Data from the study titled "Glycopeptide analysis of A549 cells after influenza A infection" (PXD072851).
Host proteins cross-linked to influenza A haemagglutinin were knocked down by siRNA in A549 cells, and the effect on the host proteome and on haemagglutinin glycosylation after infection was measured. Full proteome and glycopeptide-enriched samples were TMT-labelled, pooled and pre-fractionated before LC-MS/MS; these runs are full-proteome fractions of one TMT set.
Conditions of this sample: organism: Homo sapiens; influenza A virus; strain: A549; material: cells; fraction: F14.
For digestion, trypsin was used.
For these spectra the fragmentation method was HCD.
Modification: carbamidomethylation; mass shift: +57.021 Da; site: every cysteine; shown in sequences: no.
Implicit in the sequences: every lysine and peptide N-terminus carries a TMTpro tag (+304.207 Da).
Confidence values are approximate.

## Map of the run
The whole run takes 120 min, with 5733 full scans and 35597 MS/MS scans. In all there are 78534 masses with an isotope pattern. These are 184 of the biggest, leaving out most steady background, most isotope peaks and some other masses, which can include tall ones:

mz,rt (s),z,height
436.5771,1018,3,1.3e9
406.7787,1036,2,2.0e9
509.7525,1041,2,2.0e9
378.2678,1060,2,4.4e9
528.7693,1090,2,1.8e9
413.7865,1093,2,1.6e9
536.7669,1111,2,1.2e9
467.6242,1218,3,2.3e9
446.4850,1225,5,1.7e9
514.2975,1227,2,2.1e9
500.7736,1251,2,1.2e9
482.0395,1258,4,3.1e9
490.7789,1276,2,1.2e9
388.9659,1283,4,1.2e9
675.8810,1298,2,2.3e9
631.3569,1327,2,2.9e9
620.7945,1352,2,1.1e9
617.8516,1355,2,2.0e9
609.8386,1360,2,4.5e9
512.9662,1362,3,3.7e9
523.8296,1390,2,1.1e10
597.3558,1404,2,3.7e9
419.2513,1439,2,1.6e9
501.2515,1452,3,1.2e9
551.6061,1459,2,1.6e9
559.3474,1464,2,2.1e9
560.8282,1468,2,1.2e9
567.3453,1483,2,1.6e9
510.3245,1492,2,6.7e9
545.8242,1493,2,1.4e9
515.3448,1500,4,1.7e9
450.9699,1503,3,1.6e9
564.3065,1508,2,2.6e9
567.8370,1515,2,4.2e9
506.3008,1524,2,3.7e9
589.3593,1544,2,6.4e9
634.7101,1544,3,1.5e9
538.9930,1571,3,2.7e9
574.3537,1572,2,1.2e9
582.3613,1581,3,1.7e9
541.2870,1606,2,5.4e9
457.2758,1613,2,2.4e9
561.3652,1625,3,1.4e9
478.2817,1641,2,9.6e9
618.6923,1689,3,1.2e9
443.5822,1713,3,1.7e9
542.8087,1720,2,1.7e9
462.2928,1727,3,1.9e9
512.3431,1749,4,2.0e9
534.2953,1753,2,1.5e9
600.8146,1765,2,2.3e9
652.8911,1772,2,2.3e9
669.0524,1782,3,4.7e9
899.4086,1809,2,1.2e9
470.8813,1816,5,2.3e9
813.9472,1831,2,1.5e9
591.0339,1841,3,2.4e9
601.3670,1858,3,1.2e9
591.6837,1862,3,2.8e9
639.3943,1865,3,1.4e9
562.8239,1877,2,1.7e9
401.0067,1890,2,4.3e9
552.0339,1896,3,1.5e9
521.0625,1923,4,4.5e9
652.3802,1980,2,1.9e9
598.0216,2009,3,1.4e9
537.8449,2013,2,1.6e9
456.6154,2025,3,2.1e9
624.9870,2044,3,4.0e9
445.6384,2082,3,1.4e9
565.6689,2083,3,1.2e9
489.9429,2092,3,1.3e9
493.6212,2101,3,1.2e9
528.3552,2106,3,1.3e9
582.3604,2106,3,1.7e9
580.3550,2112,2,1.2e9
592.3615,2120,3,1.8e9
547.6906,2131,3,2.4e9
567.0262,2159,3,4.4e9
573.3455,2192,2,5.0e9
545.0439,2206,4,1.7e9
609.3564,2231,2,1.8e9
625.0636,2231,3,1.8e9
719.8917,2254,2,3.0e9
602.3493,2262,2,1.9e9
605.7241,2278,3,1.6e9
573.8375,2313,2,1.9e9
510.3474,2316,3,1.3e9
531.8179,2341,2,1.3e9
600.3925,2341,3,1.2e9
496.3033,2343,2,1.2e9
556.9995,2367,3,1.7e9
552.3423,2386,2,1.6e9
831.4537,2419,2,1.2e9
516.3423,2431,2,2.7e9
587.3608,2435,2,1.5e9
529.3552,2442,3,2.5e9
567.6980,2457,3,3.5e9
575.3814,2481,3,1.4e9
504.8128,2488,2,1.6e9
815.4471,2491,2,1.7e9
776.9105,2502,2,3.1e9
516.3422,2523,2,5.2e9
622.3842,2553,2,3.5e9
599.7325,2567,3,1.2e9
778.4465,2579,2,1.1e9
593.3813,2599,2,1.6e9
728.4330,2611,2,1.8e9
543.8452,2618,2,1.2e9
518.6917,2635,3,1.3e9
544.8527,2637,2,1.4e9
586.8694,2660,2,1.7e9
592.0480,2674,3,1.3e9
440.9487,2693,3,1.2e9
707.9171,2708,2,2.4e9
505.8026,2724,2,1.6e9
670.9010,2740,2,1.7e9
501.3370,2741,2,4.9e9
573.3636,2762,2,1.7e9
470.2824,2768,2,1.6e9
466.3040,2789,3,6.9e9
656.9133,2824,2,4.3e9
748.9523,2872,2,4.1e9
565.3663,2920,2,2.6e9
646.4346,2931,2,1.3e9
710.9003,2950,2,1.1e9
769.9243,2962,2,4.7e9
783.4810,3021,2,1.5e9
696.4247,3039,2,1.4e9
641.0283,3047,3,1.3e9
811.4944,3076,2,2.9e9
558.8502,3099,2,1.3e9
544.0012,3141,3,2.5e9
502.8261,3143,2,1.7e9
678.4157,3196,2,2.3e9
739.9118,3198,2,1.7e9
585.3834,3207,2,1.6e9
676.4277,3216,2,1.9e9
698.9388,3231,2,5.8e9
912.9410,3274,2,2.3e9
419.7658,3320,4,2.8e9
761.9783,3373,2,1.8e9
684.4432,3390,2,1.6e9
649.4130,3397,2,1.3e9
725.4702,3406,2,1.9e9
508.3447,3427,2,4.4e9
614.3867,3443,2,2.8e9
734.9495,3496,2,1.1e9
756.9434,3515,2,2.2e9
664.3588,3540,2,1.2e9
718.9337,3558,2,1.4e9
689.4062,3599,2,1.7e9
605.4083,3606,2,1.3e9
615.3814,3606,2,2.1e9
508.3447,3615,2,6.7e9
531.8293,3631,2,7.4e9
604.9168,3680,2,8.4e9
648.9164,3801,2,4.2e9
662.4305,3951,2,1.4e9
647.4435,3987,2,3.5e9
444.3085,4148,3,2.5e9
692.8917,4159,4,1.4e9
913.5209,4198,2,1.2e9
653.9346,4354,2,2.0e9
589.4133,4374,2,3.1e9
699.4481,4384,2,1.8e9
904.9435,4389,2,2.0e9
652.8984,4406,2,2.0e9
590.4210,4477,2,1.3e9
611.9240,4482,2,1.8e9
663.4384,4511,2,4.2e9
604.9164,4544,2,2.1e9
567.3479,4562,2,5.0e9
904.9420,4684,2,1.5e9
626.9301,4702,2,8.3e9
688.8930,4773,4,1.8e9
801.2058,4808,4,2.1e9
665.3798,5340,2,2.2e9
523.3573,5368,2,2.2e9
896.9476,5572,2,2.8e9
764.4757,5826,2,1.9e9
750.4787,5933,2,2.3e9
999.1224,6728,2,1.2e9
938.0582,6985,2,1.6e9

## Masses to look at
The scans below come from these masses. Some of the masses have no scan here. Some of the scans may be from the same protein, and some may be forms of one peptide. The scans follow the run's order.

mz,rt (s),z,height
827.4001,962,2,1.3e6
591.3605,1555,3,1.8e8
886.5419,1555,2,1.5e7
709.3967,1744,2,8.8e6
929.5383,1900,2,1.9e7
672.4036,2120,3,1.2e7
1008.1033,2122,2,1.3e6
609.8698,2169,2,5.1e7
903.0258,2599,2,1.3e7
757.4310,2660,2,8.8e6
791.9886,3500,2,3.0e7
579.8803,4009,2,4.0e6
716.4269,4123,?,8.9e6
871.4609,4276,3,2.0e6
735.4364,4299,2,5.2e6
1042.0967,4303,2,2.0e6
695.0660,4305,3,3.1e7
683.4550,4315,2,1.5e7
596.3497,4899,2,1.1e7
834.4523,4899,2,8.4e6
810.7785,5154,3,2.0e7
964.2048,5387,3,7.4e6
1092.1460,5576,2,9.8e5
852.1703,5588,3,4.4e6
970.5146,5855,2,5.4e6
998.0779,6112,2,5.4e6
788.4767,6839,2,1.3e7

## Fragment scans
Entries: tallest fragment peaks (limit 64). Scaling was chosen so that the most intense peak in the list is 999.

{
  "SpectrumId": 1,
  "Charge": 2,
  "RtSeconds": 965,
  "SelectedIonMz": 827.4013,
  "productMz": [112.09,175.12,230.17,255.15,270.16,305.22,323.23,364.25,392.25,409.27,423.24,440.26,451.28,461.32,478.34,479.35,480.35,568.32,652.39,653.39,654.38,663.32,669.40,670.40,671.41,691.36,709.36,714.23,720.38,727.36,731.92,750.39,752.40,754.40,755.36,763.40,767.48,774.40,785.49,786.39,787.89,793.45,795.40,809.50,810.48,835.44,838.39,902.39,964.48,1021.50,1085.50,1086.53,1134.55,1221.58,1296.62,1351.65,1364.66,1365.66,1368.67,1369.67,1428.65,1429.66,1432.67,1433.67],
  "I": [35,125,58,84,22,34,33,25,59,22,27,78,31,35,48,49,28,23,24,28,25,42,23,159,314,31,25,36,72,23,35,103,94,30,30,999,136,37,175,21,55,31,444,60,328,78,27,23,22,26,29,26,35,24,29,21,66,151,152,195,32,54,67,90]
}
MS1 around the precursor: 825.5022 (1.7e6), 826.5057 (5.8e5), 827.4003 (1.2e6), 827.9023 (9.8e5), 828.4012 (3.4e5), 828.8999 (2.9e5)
Explained peaks:
175.12 y1
440.26 y4
568.32 y5
752.40 y7
392.25 b1
755.36 b4
902.39 b5
255.15 y2-NH3
423.24 y4-NH3
835.44 y8-CH4SO
964.48 y9-CH4SO
691.36 b4-CH4SO
838.39 b5-CH4SO
364.25 a1
451.28 a2
727.36 a4
795.40 p-CH4SO 2+
112.09 immonium R-NH3
305.22 tag ion
Top candidate: SSM[+15.9949]EM[+15.9949]PSQPAPR (probable, 90%)
Protein: Ubiquitin carboxyl-terminal hydrolase 28 (USP28, Q96RU2)

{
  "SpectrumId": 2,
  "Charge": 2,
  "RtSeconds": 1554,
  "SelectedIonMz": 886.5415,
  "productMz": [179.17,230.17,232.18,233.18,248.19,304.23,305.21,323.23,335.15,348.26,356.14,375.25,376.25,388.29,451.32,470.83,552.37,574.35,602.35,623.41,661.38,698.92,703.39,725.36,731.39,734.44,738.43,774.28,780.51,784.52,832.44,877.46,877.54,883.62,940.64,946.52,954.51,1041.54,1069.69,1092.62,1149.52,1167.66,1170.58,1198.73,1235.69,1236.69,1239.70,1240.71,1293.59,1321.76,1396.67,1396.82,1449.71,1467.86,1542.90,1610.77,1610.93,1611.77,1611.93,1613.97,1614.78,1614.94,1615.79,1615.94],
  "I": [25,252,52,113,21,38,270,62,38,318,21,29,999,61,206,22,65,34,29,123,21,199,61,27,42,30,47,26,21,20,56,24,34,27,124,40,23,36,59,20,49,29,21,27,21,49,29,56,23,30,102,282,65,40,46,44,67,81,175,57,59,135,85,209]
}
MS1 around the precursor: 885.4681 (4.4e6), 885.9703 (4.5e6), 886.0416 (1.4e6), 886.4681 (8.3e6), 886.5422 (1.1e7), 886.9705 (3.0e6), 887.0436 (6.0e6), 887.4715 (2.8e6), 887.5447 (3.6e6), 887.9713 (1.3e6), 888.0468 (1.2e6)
Explained peaks:
451.32 y1
883.62 y2
940.64 y3
1069.69 y4
1198.73 y5
1396.82 y7
698.92 y7 2+
376.25 b1
574.35 b3
703.39 b4
832.44 b5
1321.76 b7
661.38 b7 2+
348.26 a1
877.54 p-H2O 2+
946.52 PTEEGK internal
305.21 tag ion
Top candidate: APTEEGKK (secure, 99%)
Protein: Small ribosomal subunit protein mS29 (DAP3, P51398)

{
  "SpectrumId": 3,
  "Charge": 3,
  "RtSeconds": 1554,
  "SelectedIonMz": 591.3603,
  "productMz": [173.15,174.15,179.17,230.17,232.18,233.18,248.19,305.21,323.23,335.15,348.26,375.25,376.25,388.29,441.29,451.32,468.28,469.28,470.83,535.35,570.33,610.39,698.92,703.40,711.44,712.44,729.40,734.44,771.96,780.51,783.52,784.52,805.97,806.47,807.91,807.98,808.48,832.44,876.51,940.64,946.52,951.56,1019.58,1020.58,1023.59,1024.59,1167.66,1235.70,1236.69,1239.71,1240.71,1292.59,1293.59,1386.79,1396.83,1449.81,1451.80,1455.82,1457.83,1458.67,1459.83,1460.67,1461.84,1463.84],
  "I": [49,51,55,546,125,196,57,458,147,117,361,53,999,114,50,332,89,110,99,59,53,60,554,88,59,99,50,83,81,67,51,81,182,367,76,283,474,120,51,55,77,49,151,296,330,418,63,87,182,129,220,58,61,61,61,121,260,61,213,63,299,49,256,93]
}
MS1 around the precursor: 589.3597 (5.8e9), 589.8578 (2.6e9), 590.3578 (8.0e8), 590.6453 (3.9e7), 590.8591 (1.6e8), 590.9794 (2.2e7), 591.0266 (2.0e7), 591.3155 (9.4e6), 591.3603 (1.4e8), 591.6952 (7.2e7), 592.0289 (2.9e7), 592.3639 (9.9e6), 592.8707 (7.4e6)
The same neutral mass as scan 2, at another charge and at about the same time. Shared peaks include that scan's b1, b4, b5, y1, y3, y7 and y7 2+.
Explained peaks:
451.32 y1
940.64 y3
470.83 y3 2+
535.35 y4 2+
1396.83 y7
698.92 y7 2+
376.25 b1
703.40 b4
832.44 b5
348.26 a1
946.52 PTEEGK internal
305.21 tag ion
Top candidate: APTEEGKK (probable, 85%)
Protein: Small ribosomal subunit protein mS29 (DAP3, P51398)

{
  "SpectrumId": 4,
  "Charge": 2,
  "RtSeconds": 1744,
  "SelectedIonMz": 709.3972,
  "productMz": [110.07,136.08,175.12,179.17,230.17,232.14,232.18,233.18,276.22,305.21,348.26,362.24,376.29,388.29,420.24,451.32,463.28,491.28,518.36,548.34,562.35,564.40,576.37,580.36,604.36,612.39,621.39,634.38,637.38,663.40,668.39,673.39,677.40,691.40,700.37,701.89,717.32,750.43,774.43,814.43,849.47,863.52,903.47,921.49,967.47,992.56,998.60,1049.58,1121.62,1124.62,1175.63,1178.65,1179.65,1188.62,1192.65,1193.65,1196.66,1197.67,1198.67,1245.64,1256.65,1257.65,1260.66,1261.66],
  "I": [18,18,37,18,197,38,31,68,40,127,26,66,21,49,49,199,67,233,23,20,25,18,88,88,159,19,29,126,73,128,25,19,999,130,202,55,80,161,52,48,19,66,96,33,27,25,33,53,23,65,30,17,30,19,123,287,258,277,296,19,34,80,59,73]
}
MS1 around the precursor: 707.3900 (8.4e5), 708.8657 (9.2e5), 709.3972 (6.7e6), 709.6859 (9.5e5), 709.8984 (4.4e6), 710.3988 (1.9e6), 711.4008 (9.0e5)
Explained peaks:
451.32 y1
580.36 y2
814.43 y4
362.24 b1
491.28 b2
604.36 b3
691.40 b4
967.47 b6
562.35 y2-H2O
750.43 y4-CH4SO
863.52 y5-CH4SO
992.56 y6-CH4SO
673.39 b4-H2O
774.43 b5-CH4SO
903.47 b6-CH4SO
463.28 a2
576.37 a3
663.40 a4
677.40 p-CH4SO 2+
305.21 tag ion
Top candidate: GEISM[+15.9949]EK (secure, 99%)
Protein: Microfibrillar-associated protein 1 (MFAP1, P55081)

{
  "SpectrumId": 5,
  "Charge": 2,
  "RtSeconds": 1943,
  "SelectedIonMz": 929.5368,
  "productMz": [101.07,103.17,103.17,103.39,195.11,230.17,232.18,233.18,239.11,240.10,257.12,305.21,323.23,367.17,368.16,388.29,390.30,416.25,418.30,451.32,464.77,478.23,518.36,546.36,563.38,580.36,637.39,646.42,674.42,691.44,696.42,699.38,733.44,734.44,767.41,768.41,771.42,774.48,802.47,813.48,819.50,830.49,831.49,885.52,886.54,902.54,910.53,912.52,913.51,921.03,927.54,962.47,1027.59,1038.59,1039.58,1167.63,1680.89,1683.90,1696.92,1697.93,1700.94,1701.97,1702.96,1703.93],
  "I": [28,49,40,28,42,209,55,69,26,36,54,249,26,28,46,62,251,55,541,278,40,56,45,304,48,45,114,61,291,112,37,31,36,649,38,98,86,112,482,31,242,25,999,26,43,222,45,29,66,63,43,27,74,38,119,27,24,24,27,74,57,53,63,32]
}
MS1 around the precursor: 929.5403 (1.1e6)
Explained peaks:
451.32 y1
580.36 y2
637.39 y3
734.44 y4
831.49 y5
416.25 y5 2+
464.77 y6 2+
418.30 b1
546.36 b2
674.42 b3
802.47 b4
1027.59 b6
813.48 y5-H2O
910.53 y6-H2O
1038.59 y7-H2O
1039.58 y7-NH3
1167.63 y8-NH3
912.52 b5-H2O
913.51 b5-NH3
390.30 a1
518.36 a2
646.42 a3
774.48 a4
921.03 p-NH3 2+
195.11 PP internal
257.12 QQ internal
478.23 PPPGE internal
101.07 immonium Q
305.21 tag ion
Top candidate: IQQQQPPPGEK (secure, 99%)
Protein: Valine--tRNA ligase (VARS1, P26640)

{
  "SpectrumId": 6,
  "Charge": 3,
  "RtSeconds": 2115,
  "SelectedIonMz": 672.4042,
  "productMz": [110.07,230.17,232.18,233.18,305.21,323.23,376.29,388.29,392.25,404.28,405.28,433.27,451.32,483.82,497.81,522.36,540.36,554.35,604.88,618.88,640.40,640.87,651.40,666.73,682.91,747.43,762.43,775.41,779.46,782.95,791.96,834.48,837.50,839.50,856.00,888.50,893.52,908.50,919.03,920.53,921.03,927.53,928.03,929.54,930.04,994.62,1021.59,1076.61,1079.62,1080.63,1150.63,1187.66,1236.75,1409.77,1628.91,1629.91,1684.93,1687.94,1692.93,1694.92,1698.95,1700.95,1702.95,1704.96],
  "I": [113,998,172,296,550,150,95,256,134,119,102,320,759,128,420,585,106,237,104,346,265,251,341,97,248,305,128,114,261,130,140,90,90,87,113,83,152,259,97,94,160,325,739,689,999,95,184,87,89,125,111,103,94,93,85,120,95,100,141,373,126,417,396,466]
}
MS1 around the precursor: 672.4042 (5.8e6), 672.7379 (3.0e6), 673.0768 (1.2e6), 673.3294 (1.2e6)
Explained peaks:
451.32 y1
522.36 y2
651.40 y3
779.46 y4
908.50 y5
1021.59 y6
1150.63 y7
791.96 y8 2+
433.27 b1
994.62 b3
497.81 b3 2+
554.35 b4 2+
1236.75 b5
618.88 b5 2+
682.91 b6 2+
747.43 b7 2+
782.95 b8 2+
762.43 y4-NH3
405.28 a1
666.73 p-NH3 3+
305.21 tag ion
Top candidate: QKELEQEAK (secure, 99%)
Protein: Microfibrillar-associated protein 1 (MFAP1, P55081)

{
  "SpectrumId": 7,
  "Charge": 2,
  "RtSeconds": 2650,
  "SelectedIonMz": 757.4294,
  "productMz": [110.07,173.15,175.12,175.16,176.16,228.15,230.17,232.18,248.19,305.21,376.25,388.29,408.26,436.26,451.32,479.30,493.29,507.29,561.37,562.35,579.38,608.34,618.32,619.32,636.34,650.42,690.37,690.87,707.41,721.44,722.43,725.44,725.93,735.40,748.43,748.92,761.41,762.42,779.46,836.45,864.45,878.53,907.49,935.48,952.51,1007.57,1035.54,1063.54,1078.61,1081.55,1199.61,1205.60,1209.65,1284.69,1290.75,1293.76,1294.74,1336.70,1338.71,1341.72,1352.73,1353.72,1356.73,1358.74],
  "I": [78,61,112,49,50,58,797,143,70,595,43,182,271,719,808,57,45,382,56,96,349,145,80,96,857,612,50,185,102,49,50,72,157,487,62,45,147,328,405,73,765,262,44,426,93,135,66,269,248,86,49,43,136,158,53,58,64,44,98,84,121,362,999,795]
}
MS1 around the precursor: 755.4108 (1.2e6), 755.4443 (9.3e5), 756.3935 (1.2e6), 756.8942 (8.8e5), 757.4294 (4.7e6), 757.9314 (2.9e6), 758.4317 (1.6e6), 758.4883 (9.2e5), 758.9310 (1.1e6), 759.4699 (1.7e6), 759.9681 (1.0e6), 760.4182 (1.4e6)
Explained peaks:
451.32 y1
579.38 y2
650.42 y3
779.46 y4
878.53 y5
1007.57 y6
1078.61 y7
436.26 b1
507.29 b2
636.34 b3
735.40 b4
864.45 b5
935.48 b6
1063.54 b7
561.37 y2-H2O
562.35 y2-NH3
408.26 a1
479.30 a2
608.34 a3
707.41 a4
836.45 a5
907.49 a6
1035.54 a7
748.92 p-NH3 2+
305.21 tag ion
Top candidate: MAEVEAQK (secure, 99%)
Protein: Targeting protein for Xklp2 (TPX2, Q9ULW0)

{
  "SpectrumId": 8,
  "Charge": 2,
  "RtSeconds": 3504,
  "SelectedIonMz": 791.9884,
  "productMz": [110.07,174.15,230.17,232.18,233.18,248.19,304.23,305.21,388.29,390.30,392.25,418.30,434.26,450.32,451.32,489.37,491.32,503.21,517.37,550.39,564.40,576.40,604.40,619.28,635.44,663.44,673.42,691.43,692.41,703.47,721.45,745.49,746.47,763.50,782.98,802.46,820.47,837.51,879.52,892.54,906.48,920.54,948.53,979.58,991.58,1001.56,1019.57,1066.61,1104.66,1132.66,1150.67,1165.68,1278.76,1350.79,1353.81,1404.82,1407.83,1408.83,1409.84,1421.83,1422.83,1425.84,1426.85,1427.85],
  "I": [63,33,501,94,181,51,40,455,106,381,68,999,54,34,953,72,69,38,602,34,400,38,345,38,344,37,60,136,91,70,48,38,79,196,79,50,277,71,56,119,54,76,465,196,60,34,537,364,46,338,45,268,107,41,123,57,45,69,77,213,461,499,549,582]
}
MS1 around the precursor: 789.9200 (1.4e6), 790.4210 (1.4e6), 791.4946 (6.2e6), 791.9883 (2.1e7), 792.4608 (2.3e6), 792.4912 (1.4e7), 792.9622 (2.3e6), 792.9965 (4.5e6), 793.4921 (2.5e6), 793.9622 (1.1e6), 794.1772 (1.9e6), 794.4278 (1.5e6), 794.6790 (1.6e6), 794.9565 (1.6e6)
Explained peaks:
451.32 y1
564.40 y2
635.44 y3
763.50 y4
892.54 y5
979.58 y6
1066.61 y7
1165.68 y8
418.30 b1
517.37 b2
604.40 b3
691.43 b4
820.47 b5
948.53 b6
1019.57 b7
1132.66 b8
745.49 y4-H2O
746.47 y4-NH3
673.42 b4-H2O
802.46 b5-H2O
1001.56 b7-H2O
390.30 a1
489.37 a2
576.40 a3
663.44 a4
920.54 a6
991.58 a7
1104.66 a8
782.98 p-H2O 2+
305.21 tag ion
Top candidate: LVSSEQALK (secure, 99%)
Protein: Integrator complex subunit 11 (INTS11, Q5TA45)

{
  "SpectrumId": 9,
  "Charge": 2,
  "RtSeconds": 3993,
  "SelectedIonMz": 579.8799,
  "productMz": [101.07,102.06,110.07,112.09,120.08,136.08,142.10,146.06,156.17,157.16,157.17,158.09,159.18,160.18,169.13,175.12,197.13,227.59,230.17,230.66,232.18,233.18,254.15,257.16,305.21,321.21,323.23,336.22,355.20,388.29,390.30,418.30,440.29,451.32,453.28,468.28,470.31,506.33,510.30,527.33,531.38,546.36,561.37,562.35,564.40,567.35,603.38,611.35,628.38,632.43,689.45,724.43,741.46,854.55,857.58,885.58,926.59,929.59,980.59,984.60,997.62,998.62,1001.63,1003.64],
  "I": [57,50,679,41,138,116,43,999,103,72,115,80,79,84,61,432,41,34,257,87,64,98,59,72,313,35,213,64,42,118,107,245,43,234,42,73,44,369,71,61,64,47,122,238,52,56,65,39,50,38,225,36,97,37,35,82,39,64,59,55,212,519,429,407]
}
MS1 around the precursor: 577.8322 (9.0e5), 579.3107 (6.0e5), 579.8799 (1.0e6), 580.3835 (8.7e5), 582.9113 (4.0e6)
Explained peaks:
175.12 y1
470.31 y4
527.33 y5
628.38 y6
741.46 y7
418.30 b1
531.38 b2
632.43 b3
689.45 b4
885.58 b6
158.09 y1-NH3
257.16 y2-NH3
453.28 y4-NH3
510.30 y5-NH3
611.35 y6-NH3
390.30 a1
857.58 a6
112.09 immonium R-NH3
305.21 tag ion
Top candidate: LLTGPVVR (uncertain, 50%); or ILTGPVVR (uncertain, 50%)
Protein: Chromodomain-helicase-DNA-binding protein 7 (CHD7, Q9P2D1) (or a close relative)

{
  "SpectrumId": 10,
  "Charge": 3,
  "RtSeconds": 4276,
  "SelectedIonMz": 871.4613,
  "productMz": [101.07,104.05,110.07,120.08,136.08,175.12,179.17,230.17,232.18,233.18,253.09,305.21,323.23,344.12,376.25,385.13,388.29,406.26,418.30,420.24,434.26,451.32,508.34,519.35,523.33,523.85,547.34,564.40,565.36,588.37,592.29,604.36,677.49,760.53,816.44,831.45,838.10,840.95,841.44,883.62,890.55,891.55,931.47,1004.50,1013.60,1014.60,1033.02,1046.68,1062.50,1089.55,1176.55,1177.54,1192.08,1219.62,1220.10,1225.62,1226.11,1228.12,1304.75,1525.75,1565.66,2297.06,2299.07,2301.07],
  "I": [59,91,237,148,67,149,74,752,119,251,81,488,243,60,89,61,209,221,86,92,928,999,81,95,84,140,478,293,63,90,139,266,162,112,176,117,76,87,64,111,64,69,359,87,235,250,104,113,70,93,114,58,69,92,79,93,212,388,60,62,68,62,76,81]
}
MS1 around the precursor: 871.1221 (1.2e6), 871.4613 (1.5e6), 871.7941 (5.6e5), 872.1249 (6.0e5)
Explained peaks:
451.32 y1
883.62 y2
1046.68 y3
523.85 y3 2+
588.37 y4 2+
840.95 y8 2+
1004.50 y11 2+
1033.02 y12 2+
1089.55 y13 2+
434.26 b1
547.34 b2
604.36 b3
816.44 b5
931.47 b6
1062.50 b7
1176.55 b8
406.26 a1
519.35 a2
385.13 GPDD internal
104.05 immonium M
136.08 immonium Y
305.21 tag ion
Top candidate: EIGPDDMNMEEYKK as its M+1 isotope (secure, 99%)
Protein: Ubiquitin carboxyl-terminal hydrolase 28 (USP28, Q96RU2)

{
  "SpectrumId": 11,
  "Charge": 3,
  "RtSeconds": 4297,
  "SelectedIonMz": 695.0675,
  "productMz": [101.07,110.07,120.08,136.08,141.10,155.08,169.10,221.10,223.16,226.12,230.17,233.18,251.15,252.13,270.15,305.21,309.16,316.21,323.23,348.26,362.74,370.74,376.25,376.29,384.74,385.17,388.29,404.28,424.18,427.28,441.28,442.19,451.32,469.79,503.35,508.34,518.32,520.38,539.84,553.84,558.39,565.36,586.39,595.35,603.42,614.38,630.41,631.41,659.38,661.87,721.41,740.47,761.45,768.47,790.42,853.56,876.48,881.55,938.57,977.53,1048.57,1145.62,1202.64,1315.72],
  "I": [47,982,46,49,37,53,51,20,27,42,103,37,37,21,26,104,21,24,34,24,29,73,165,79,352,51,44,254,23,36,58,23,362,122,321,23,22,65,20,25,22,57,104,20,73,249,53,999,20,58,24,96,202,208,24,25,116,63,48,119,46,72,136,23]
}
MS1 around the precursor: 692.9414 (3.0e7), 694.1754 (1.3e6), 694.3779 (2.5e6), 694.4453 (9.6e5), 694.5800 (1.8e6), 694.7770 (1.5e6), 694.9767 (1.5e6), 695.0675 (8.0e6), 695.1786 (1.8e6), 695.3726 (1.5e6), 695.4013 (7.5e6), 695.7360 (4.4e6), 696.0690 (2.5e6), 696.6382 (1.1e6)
Explained peaks:
451.32 y1
614.38 y2
761.45 y3
876.48 y4
977.53 y5
1048.57 y6
1145.62 y7
1202.64 y8
1315.72 y9
404.28 b1
503.35 b2
631.41 b3
768.47 b4
384.74 b4 2+
881.55 b5
441.28 b5 2+
938.57 b6
469.79 b6 2+
518.32 b7 2+
553.84 b8 2+
661.87 b10 2+
595.35 b9-H2O 2+
376.29 a1
603.42 a3
740.47 a4
853.56 a5
141.10 PA-CO internal
155.08 GP internal
169.10 PA internal
223.16 HL-CO internal
226.12 GPA internal
251.15 HL internal
252.13 PAT-H2O internal
270.15 PAT internal
385.17 PATD internal
101.07 immonium Q
110.07 immonium H
120.08 immonium F
136.08 immonium Y
305.21 tag ion
Top candidate: VVQHLGPATDFYK (secure, 99%)
Protein: Protein transport protein Sec24B (SEC24B, O95487)

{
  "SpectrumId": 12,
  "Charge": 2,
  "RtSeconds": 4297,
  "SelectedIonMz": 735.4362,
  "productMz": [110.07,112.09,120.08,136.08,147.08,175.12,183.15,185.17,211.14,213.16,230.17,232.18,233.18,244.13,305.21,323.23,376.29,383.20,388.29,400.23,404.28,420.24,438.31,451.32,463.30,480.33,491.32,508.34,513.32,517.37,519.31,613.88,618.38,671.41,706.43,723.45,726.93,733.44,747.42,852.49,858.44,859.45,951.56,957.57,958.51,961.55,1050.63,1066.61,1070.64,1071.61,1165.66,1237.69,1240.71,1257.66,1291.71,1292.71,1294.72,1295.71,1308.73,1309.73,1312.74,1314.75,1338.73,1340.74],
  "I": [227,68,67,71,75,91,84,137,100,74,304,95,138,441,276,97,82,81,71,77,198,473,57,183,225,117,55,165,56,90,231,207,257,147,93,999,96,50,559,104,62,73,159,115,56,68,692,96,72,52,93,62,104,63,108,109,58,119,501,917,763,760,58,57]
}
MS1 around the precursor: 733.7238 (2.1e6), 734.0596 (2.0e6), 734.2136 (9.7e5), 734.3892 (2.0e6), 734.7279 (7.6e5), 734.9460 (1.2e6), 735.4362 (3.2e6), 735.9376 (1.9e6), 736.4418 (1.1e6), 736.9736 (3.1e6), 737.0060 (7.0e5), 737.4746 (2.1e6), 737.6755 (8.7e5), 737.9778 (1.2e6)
Explained peaks:
147.08 y1
244.13 y2
400.23 y3
513.32 y4
723.45 y6
852.49 y7
951.56 y8
1050.63 y9
420.24 b1
519.31 b2
618.38 b3
747.42 b4
1070.64 b7
613.88 b8 2+
383.20 y3-NH3
706.43 y6-NH3
491.32 a2
726.93 p-NH3 2+
480.33 PLLR internal
112.09 immonium R-NH3
305.21 tag ion
Top candidate: DVVEPLLRPQ (secure, 99%)
Protein: Valine--tRNA ligase (VARS1, P26640)

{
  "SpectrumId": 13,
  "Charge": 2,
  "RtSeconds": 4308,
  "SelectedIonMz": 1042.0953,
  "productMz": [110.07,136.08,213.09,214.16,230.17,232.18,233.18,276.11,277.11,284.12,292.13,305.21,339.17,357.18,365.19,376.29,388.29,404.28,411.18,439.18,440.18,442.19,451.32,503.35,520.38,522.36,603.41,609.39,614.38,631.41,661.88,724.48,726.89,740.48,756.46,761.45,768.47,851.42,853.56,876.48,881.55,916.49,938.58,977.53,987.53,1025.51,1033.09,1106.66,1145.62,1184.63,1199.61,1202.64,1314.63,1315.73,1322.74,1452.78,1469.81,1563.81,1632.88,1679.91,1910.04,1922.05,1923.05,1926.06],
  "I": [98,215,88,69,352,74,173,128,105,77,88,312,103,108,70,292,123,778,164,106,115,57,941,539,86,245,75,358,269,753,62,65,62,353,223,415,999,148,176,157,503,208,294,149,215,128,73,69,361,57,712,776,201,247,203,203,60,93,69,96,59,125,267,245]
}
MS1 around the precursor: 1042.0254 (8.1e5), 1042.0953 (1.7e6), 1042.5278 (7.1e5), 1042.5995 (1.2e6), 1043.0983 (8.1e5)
The same neutral mass as scan 11, at another charge and at about the same time. The peaks in common include scan 11's y1, y2, y3, y4, y5, y7, y8 and y9.
Explained peaks:
451.32 y1
614.38 y2
761.45 y3
876.48 y4
977.53 y5
1145.62 y7
1202.64 y8
1315.73 y9
1452.78 y10
726.89 y10 2+
1679.91 y12
404.28 b1
503.35 b2
631.41 b3
768.47 b4
881.55 b5
938.58 b6
1106.66 b8
1322.74 b10
661.88 b10 2+
1469.81 b11
1632.88 b12
1184.63 y8-H2O
1563.81 y11-NH3
376.29 a1
603.41 a3
740.48 a4
853.56 a5
1033.09 p-H2O 2+
365.19 VQH internal
110.07 immonium H
136.08 immonium Y
305.21 tag ion
Top candidate: VVQHLGPATDFYK (secure, 99%)
Protein: Protein transport protein Sec24B (SEC24B, O95487)

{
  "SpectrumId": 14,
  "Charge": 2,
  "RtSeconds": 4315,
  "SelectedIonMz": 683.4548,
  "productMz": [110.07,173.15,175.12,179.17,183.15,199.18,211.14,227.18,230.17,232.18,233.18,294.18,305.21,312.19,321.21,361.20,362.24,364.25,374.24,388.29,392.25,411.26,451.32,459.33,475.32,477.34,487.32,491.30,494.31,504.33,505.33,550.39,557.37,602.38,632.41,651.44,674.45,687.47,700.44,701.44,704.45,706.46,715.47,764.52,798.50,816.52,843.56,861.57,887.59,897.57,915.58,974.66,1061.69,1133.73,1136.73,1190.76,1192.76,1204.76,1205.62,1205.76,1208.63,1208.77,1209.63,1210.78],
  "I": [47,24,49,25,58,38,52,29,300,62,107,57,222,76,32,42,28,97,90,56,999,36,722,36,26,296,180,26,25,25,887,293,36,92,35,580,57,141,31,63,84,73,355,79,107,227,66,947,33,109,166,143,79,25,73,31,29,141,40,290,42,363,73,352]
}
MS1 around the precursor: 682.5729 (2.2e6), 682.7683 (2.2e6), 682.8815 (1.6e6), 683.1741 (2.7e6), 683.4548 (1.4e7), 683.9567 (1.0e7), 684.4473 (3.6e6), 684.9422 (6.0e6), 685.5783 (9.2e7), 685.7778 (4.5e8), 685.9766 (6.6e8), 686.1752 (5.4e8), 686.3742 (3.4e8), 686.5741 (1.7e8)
Explained peaks:
451.32 y1
550.39 y2
651.44 y3
764.52 y4
861.57 y5
974.66 y6
392.25 b1
505.33 b2
602.38 b3
715.47 b4
816.52 b5
915.58 b6
843.56 y5-H2O
487.32 b2-H2O
798.50 b5-H2O
897.57 b6-H2O
364.25 a1
477.34 a2
687.47 a4
887.59 a6
674.45 p-H2O 2+
183.15 LP-CO internal
211.14 LP internal
294.18 PIT-H2O internal
312.19 PIT internal
411.26 PITV internal
305.21 tag ion
Top candidate: SLPITVK (favoured, 75%); or SIPITVK (outside chance, 20%)
Protein: General transcription factor 3C polypeptide 5 (GTF3C5, Q9Y5Q8) (or a close relative)

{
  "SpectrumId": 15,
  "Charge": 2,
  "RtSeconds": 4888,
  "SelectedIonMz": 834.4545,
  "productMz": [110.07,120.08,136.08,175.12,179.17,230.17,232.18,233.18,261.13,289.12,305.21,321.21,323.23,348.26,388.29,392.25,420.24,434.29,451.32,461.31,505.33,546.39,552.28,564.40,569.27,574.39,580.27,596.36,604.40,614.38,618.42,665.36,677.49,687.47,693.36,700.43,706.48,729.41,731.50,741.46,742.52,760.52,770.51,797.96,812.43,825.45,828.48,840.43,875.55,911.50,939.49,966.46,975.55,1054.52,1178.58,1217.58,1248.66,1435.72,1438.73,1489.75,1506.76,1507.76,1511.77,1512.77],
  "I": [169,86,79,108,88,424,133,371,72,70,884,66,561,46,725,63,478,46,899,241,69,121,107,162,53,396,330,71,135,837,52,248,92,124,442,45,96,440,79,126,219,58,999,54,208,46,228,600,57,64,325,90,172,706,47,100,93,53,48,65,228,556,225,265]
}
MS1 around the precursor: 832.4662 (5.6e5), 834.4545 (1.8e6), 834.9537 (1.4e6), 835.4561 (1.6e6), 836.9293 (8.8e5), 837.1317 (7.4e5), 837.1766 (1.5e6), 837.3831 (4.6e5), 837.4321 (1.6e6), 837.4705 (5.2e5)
Explained peaks:
451.32 y1
614.38 y2
729.41 y3
828.48 y4
975.55 y5
1248.66 y7
420.24 b1
580.27 b2
693.36 b3
840.43 b4
939.49 b5
1054.52 b6
1217.58 b7
434.29 y1-NH3
392.25 a1
552.28 a2
665.36 a3
812.43 a4
911.50 a5
825.45 p-H2O 2+
120.08 immonium F
136.08 immonium Y
305.21 tag ion
Top candidate: DCLFVDYK (secure, 99%)
Protein: Disks large homolog 5 (DLG5, Q8TDM6)

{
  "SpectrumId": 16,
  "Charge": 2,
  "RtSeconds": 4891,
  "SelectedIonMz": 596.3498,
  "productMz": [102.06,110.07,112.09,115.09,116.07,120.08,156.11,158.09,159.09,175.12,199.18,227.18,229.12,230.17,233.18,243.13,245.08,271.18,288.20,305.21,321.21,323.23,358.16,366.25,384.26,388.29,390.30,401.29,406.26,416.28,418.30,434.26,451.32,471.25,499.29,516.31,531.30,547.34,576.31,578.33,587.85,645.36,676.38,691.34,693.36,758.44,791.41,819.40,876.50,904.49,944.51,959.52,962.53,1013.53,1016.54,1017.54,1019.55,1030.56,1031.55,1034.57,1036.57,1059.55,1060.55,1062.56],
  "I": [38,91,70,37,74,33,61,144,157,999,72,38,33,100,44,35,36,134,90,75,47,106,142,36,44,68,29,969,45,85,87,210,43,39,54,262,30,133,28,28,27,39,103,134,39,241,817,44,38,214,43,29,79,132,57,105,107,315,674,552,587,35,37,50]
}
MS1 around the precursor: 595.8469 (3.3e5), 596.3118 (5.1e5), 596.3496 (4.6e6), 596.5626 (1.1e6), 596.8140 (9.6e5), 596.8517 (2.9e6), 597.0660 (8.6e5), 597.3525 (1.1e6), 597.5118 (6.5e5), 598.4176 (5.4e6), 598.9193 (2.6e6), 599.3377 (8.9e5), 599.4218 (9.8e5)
Explained peaks:
175.12 y1
288.20 y2
401.29 y3
516.31 y4
645.36 y5
758.44 y6
434.26 b1
547.34 b2
676.38 b3
791.41 b4
904.49 b5
158.09 y1-NH3
271.18 y2-NH3
384.26 y3-NH3
499.29 y4-NH3
406.26 a1
876.50 a5
199.18 LL-CO internal
227.18 LL internal
229.12 DL internal
243.13 IE internal
245.08 ED internal
358.16 IED internal
471.25 IEDL internal
102.06 immonium E
112.09 immonium R-NH3
305.21 tag ion
Top candidate: EIEDLLR (probable, 85%); or ELEDLLR (outside chance, 15%)
Protein: Chromodomain-helicase-DNA-binding protein 7 (CHD7, Q9P2D1) (or a close relative)

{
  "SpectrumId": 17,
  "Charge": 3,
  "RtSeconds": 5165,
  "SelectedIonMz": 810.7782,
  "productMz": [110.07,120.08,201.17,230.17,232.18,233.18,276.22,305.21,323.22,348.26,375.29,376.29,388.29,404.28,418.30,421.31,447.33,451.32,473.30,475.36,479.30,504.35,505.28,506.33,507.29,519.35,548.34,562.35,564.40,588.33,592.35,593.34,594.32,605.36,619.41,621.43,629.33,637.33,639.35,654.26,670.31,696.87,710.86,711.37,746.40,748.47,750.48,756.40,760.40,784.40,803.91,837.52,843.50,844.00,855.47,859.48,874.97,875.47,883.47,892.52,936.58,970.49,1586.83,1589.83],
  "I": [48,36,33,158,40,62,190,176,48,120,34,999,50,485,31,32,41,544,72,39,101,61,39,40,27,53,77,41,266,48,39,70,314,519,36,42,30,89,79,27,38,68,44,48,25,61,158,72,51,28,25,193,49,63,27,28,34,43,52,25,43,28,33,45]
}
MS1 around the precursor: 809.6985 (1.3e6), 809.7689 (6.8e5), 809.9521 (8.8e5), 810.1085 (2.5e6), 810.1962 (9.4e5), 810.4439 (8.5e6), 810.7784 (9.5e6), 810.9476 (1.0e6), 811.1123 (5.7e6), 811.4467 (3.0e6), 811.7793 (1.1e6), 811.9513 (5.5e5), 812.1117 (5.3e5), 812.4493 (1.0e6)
Explained peaks: -
Top candidate: no reliable match

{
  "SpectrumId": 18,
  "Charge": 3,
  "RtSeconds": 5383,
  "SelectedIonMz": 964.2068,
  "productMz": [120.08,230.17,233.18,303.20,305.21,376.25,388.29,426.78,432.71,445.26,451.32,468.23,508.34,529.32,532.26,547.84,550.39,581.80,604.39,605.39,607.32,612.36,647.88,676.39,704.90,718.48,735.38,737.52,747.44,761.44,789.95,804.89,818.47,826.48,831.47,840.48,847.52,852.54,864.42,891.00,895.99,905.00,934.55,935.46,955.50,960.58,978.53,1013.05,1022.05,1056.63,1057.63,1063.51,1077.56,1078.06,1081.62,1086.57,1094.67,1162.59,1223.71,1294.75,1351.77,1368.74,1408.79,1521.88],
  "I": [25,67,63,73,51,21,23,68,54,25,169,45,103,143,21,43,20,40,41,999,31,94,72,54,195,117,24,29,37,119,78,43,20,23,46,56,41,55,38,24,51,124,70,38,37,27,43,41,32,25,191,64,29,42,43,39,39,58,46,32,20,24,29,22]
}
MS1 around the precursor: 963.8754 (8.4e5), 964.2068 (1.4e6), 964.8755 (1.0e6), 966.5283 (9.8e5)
Explained peaks:
451.32 y1
508.34 y2
605.39 y3
303.20 y3 2+
718.48 y4
847.52 y5
934.55 y6
1081.62 y7
1368.74 y10
737.52 b1
852.54 b2
426.78 b2 2+
1094.67 b4
547.84 b4 2+
1223.71 b5
612.36 b5 2+
1294.75 b6
647.88 b6 2+
1351.77 b7
676.39 b7 2+
1408.79 b8
704.90 b8 2+
1521.88 b9
761.44 b9 2+
789.95 b10 2+
840.48 b11 2+
905.00 b12 2+
978.53 b13 2+
1022.05 b14 2+
1086.57 b15 2+
831.47 b11-H2O 2+
895.99 b12-H2O 2+
1013.05 b14-H2O 2+
1077.56 b15-H2O 2+
1078.06 b15-NH3 2+
120.08 immonium F
305.21 tag ion
Top candidate: KDLEEAGGLGTEFSELPGK as its M+1 isotope (secure, 99%)
Protein: Nestin (NES, P48681)

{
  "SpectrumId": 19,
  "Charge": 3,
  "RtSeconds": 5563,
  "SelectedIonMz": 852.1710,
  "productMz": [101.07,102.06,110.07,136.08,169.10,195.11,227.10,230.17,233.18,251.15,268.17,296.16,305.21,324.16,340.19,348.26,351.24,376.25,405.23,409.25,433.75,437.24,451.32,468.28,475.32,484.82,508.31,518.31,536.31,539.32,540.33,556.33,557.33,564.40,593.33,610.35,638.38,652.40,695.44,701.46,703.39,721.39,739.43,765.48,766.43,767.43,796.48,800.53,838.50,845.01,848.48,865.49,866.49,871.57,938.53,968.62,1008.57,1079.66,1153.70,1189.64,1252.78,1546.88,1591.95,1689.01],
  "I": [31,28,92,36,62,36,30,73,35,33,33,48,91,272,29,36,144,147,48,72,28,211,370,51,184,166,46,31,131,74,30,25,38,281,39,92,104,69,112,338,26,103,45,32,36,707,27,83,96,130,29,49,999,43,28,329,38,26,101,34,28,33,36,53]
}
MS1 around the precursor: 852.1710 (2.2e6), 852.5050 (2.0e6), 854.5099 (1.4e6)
Explained peaks:
451.32 y1
564.40 y2
701.46 y3
351.24 y3 2+
800.53 y4
871.57 y5
968.62 y6
484.82 y6 2+
1153.70 y8
1591.95 y12
796.48 y12 2+
1689.01 y13
845.01 y13 2+
376.25 b1
475.32 b2
638.38 b3
767.43 b4
866.49 b5
1189.64 b8
1079.66 y7-NH3
540.33 y7-NH3 2+
848.48 b5-H2O
348.26 a1
739.43 a4
838.50 a5
169.10 PA internal
195.11 PP internal
227.10 PE internal
251.15 HL internal
268.17 PAV internal
324.16 PPE internal
340.19 PEL internal
405.23 PAVH internal
437.24 PPEL internal
518.31 PAVHL internal
536.31 PPELV internal
593.33 PPELVG internal
101.07 immonium Q
102.06 immonium E
110.07 immonium H
136.08 immonium Y
305.21 tag ion
Top candidate: AVYEVPPELVGQPAVHLK (secure, 99%)
Protein: Calpain-1 catalytic subunit (CAPN1, P07384)

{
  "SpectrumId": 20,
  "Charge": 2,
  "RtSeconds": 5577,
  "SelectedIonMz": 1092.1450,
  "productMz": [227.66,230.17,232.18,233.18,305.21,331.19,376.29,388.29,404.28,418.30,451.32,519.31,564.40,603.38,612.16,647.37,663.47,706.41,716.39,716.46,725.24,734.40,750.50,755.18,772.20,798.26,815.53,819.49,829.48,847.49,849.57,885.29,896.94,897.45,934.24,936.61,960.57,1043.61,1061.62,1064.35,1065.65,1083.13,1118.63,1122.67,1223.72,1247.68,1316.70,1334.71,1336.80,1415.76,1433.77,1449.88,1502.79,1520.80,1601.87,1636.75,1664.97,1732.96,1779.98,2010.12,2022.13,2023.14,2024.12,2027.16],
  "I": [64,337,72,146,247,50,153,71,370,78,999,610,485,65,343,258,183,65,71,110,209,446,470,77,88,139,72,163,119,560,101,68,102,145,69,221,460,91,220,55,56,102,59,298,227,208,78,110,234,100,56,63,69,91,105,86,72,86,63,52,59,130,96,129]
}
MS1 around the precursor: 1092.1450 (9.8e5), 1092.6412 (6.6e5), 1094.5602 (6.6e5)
Explained peaks:
451.32 y1
564.40 y2
663.47 y3
750.50 y4
849.57 y5
936.61 y6
1065.65 y7
1122.67 y8
1223.72 y9
1336.80 y10
1449.88 y11
1664.97 y13
404.28 b1
519.31 b2
647.37 b3
734.40 b4
847.49 b5
960.57 b6
1061.62 b7
1118.63 b8
1247.68 b9
1334.71 b10
1433.77 b11
1520.80 b12
1732.96 b14
716.39 b4-H2O
829.48 b5-H2O
1043.61 b7-H2O
1316.70 b10-H2O
1415.76 b11-H2O
1502.79 b12-H2O
1601.87 b13-H2O
376.29 a1
706.41 a4
819.49 a5
1083.13 p-H2O 2+
305.21 tag ion
Top candidate: VDQSILTGESVSVIK (secure, 99%)
Protein: Sarcoplasmic/endoplasmic reticulum calcium ATPase 2 (ATP2A2, P16615) (or a close relative)

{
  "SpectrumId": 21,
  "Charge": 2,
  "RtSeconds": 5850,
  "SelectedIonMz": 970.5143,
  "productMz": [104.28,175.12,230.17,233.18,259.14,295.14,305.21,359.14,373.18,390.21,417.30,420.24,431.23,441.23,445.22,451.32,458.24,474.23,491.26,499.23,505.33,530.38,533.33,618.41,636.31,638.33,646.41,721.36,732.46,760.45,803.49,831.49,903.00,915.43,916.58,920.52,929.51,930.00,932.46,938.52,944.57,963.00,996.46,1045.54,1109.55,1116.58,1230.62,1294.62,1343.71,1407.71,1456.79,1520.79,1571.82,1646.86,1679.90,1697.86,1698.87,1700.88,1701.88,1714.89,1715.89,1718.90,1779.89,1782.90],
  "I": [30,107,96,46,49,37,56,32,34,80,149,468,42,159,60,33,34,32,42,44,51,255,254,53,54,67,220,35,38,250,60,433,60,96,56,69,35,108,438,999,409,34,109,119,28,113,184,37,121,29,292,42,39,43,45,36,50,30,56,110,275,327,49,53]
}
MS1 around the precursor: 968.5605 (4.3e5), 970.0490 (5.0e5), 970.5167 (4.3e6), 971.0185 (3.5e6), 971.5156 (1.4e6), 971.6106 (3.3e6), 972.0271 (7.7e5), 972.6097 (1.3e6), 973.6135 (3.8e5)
Explained peaks:
175.12 y1
390.21 y3
491.26 y4
638.33 y5
996.46 y8
1109.55 y9
1294.62 y11
1407.71 y12
1520.79 y13
420.24 b1
533.33 b2
646.41 b3
760.45 b4
831.49 b5
944.57 b6
259.14 y2-NH3
373.18 y3-NH3
474.23 y4-NH3
721.36 y6-CH4SO
932.46 y8-CH4SO
1045.54 y9-CH4SO
1116.58 y10-CH4SO
1230.62 y11-CH4SO
1343.71 y12-CH4SO
1456.79 y13-CH4SO
1646.86 b12-H2O
505.33 a2
618.41 a3
732.46 a4
803.49 a5
916.58 a6
938.52 p-CH4SO 2+
359.14 PNM[+15.9949] internal
305.21 tag ion
Top candidate: DLLNALPNM[+15.9949]FTNTR (secure, 99%)
Protein: Protein transport protein Sec24B (SEC24B, O95487)

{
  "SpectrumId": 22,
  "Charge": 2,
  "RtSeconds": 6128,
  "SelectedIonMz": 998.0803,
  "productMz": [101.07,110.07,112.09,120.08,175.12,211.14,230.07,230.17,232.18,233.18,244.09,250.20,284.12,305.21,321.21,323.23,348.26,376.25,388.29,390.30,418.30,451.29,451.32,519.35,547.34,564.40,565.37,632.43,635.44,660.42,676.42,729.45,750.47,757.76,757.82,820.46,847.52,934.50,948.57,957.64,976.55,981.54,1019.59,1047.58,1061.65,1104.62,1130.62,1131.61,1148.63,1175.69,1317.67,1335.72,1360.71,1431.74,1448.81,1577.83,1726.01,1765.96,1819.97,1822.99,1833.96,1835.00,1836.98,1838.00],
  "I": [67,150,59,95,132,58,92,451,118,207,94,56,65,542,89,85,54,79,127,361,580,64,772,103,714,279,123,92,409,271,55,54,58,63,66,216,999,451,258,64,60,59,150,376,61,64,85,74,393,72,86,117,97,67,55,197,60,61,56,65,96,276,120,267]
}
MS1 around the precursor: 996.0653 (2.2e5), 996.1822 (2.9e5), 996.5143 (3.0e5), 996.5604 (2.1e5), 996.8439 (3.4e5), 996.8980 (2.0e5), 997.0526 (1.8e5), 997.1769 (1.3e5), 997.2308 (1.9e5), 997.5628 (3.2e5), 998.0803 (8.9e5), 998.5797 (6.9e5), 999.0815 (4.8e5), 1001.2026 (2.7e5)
Explained peaks:
451.32 y1
564.40 y2
635.44 y3
750.47 y4
847.52 y5
948.57 y6
1061.65 y7
1175.69 y8
1335.72 y9
1448.81 y10
418.30 b1
547.34 b2
660.42 b3
820.46 b4
934.50 b5
1047.58 b6
1148.63 b7
1360.71 b9
1431.74 b10
1130.62 b7-H2O
1131.61 b7-NH3
390.30 a1
519.35 a2
632.43 a3
1019.59 a6
284.12 PDA internal
305.21 tag ion
Top candidate: LEICNLTPDALK (secure, 99%)
Protein: Calpain-1 catalytic subunit (CAPN1, P07384)

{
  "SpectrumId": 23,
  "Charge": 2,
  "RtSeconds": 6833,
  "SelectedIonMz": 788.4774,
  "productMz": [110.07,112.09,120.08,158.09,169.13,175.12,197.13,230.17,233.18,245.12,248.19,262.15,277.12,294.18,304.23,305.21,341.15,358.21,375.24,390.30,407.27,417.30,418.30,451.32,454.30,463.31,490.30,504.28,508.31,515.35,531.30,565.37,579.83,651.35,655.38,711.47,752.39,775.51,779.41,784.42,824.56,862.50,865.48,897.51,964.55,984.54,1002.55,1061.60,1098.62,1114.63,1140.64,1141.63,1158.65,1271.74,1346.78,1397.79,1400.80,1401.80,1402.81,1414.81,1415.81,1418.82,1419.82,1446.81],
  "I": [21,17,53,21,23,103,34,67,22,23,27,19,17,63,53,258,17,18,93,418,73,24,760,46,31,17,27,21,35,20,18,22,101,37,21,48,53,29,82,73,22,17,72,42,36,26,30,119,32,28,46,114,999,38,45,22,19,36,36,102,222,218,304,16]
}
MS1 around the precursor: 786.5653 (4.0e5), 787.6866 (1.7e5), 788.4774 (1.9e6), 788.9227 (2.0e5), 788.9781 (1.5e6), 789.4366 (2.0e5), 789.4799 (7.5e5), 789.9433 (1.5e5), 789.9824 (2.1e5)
Explained peaks:
175.12 y1
262.15 y2
375.24 y3
504.28 y4
651.35 y5
752.39 y6
865.48 y7
964.55 y8
1061.60 y9
531.30 y9 2+
1158.65 y10
579.83 y10 2+
418.30 b1
515.35 b2
711.47 b4
824.56 b5
158.09 y1-NH3
245.12 y2-NH3
358.21 y3-NH3
1140.64 y10-H2O
1141.63 y10-NH3
390.30 a1
169.13 PV-CO internal
197.13 PV internal
277.12 FE internal
294.18 PPV internal
407.27 PPVL internal
508.31 PPVLT internal
655.38 PPVLTF internal
112.09 immonium R-NH3
120.08 immonium F
305.21 tag ion
Top candidate: LPPVLTFELSR (secure, 99%)
Protein: Ubiquitin carboxyl-terminal hydrolase 28 (USP28, Q96RU2) (or a close relative)

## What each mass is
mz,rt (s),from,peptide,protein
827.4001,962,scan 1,SSM[+15.9949]EM[+15.9949]PSQPAPR,USP28
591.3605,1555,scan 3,APTEEGKK,DAP3
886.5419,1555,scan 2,APTEEGKK,DAP3
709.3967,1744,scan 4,GEISM[+15.9949]EK,MFAP1
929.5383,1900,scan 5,IQQQQPPPGEK,VARS1
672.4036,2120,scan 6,QKELEQEAK,MFAP1
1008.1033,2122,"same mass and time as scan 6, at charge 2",QKELEQEAK,MFAP1
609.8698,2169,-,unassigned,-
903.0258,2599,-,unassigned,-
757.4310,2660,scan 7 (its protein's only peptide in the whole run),MAEVEAQK,TPX2 (rests on one peptide)
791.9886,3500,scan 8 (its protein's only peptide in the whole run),LVSSEQALK,INTS11 (rests on one peptide)
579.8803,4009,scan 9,LLTGPVVR (I or L uncertain),CHD7 (or a close relative)
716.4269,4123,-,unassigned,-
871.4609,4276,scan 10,EIGPDDMNMEEYKK as its M+1 isotope,USP28
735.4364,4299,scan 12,DVVEPLLRPQ,VARS1
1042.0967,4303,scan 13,VVQHLGPATDFYK,SEC24B
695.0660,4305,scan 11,VVQHLGPATDFYK,SEC24B
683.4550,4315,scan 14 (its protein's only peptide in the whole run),SLPITVK (I or L uncertain),GTF3C5 (or a close relative) (rests on one peptide)
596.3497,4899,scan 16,EIEDLLR,CHD7 (or a close relative)
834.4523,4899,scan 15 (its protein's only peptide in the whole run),DCLFVDYK,DLG5 (rests on one peptide)
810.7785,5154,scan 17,unassigned,-
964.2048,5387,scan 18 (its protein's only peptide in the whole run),KDLEEAGGLGTEFSELPGK as its M+1 isotope,NES (rests on one peptide)
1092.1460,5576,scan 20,VDQSILTGESVSVIK,ATP2A2 (or a close relative)
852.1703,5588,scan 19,AVYEVPPELVGQPAVHLK,CAPN1
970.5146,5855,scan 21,DLLNALPNM[+15.9949]FTNTR,SEC24B
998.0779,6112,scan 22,LEICNLTPDALK,CAPN1
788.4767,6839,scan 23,LPPVLTFELSR,USP28 (or a close relative)

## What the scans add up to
- Scans 1, 10 and 23: 3 peptides of Ubiquitin carboxyl-terminal hydrolase 28 (USP28, Q96RU2). These scans cover residues 359-369, 520-531 and 874-887 of its 1077 residues. 1 of the peptides could also come from a close relative.
- Scans 4 and 6: 2 peptides of Microfibrillar-associated protein 1 (MFAP1, P55081). These scans cover residues 27-33 and 222-230 of its 439 residues.
- Scans 5 and 12: 2 peptides of Valine--tRNA ligase (VARS1, P26640). These scans cover residues 253-263 and 668-677 of its 1264 residues.
- Scans 9 and 16: 2 peptides of Chromodomain-helicase-DNA-binding protein 7 (CHD7, Q9P2D1). These scans cover residues 1459-1465 and 2703-2710 of its 2997 residues. Each could also come from a close relative.
- Scans 11, 13 and 21: 2 peptides of Protein transport protein Sec24B (SEC24B, O95487). These scans cover residues 771-784 and 837-849 of its 1268 residues.
- Scans 19 and 22: 2 peptides of Calpain-1 catalytic subunit (CAPN1, P07384). These scans cover residues 348-359 and 444-461 of its 714 residues.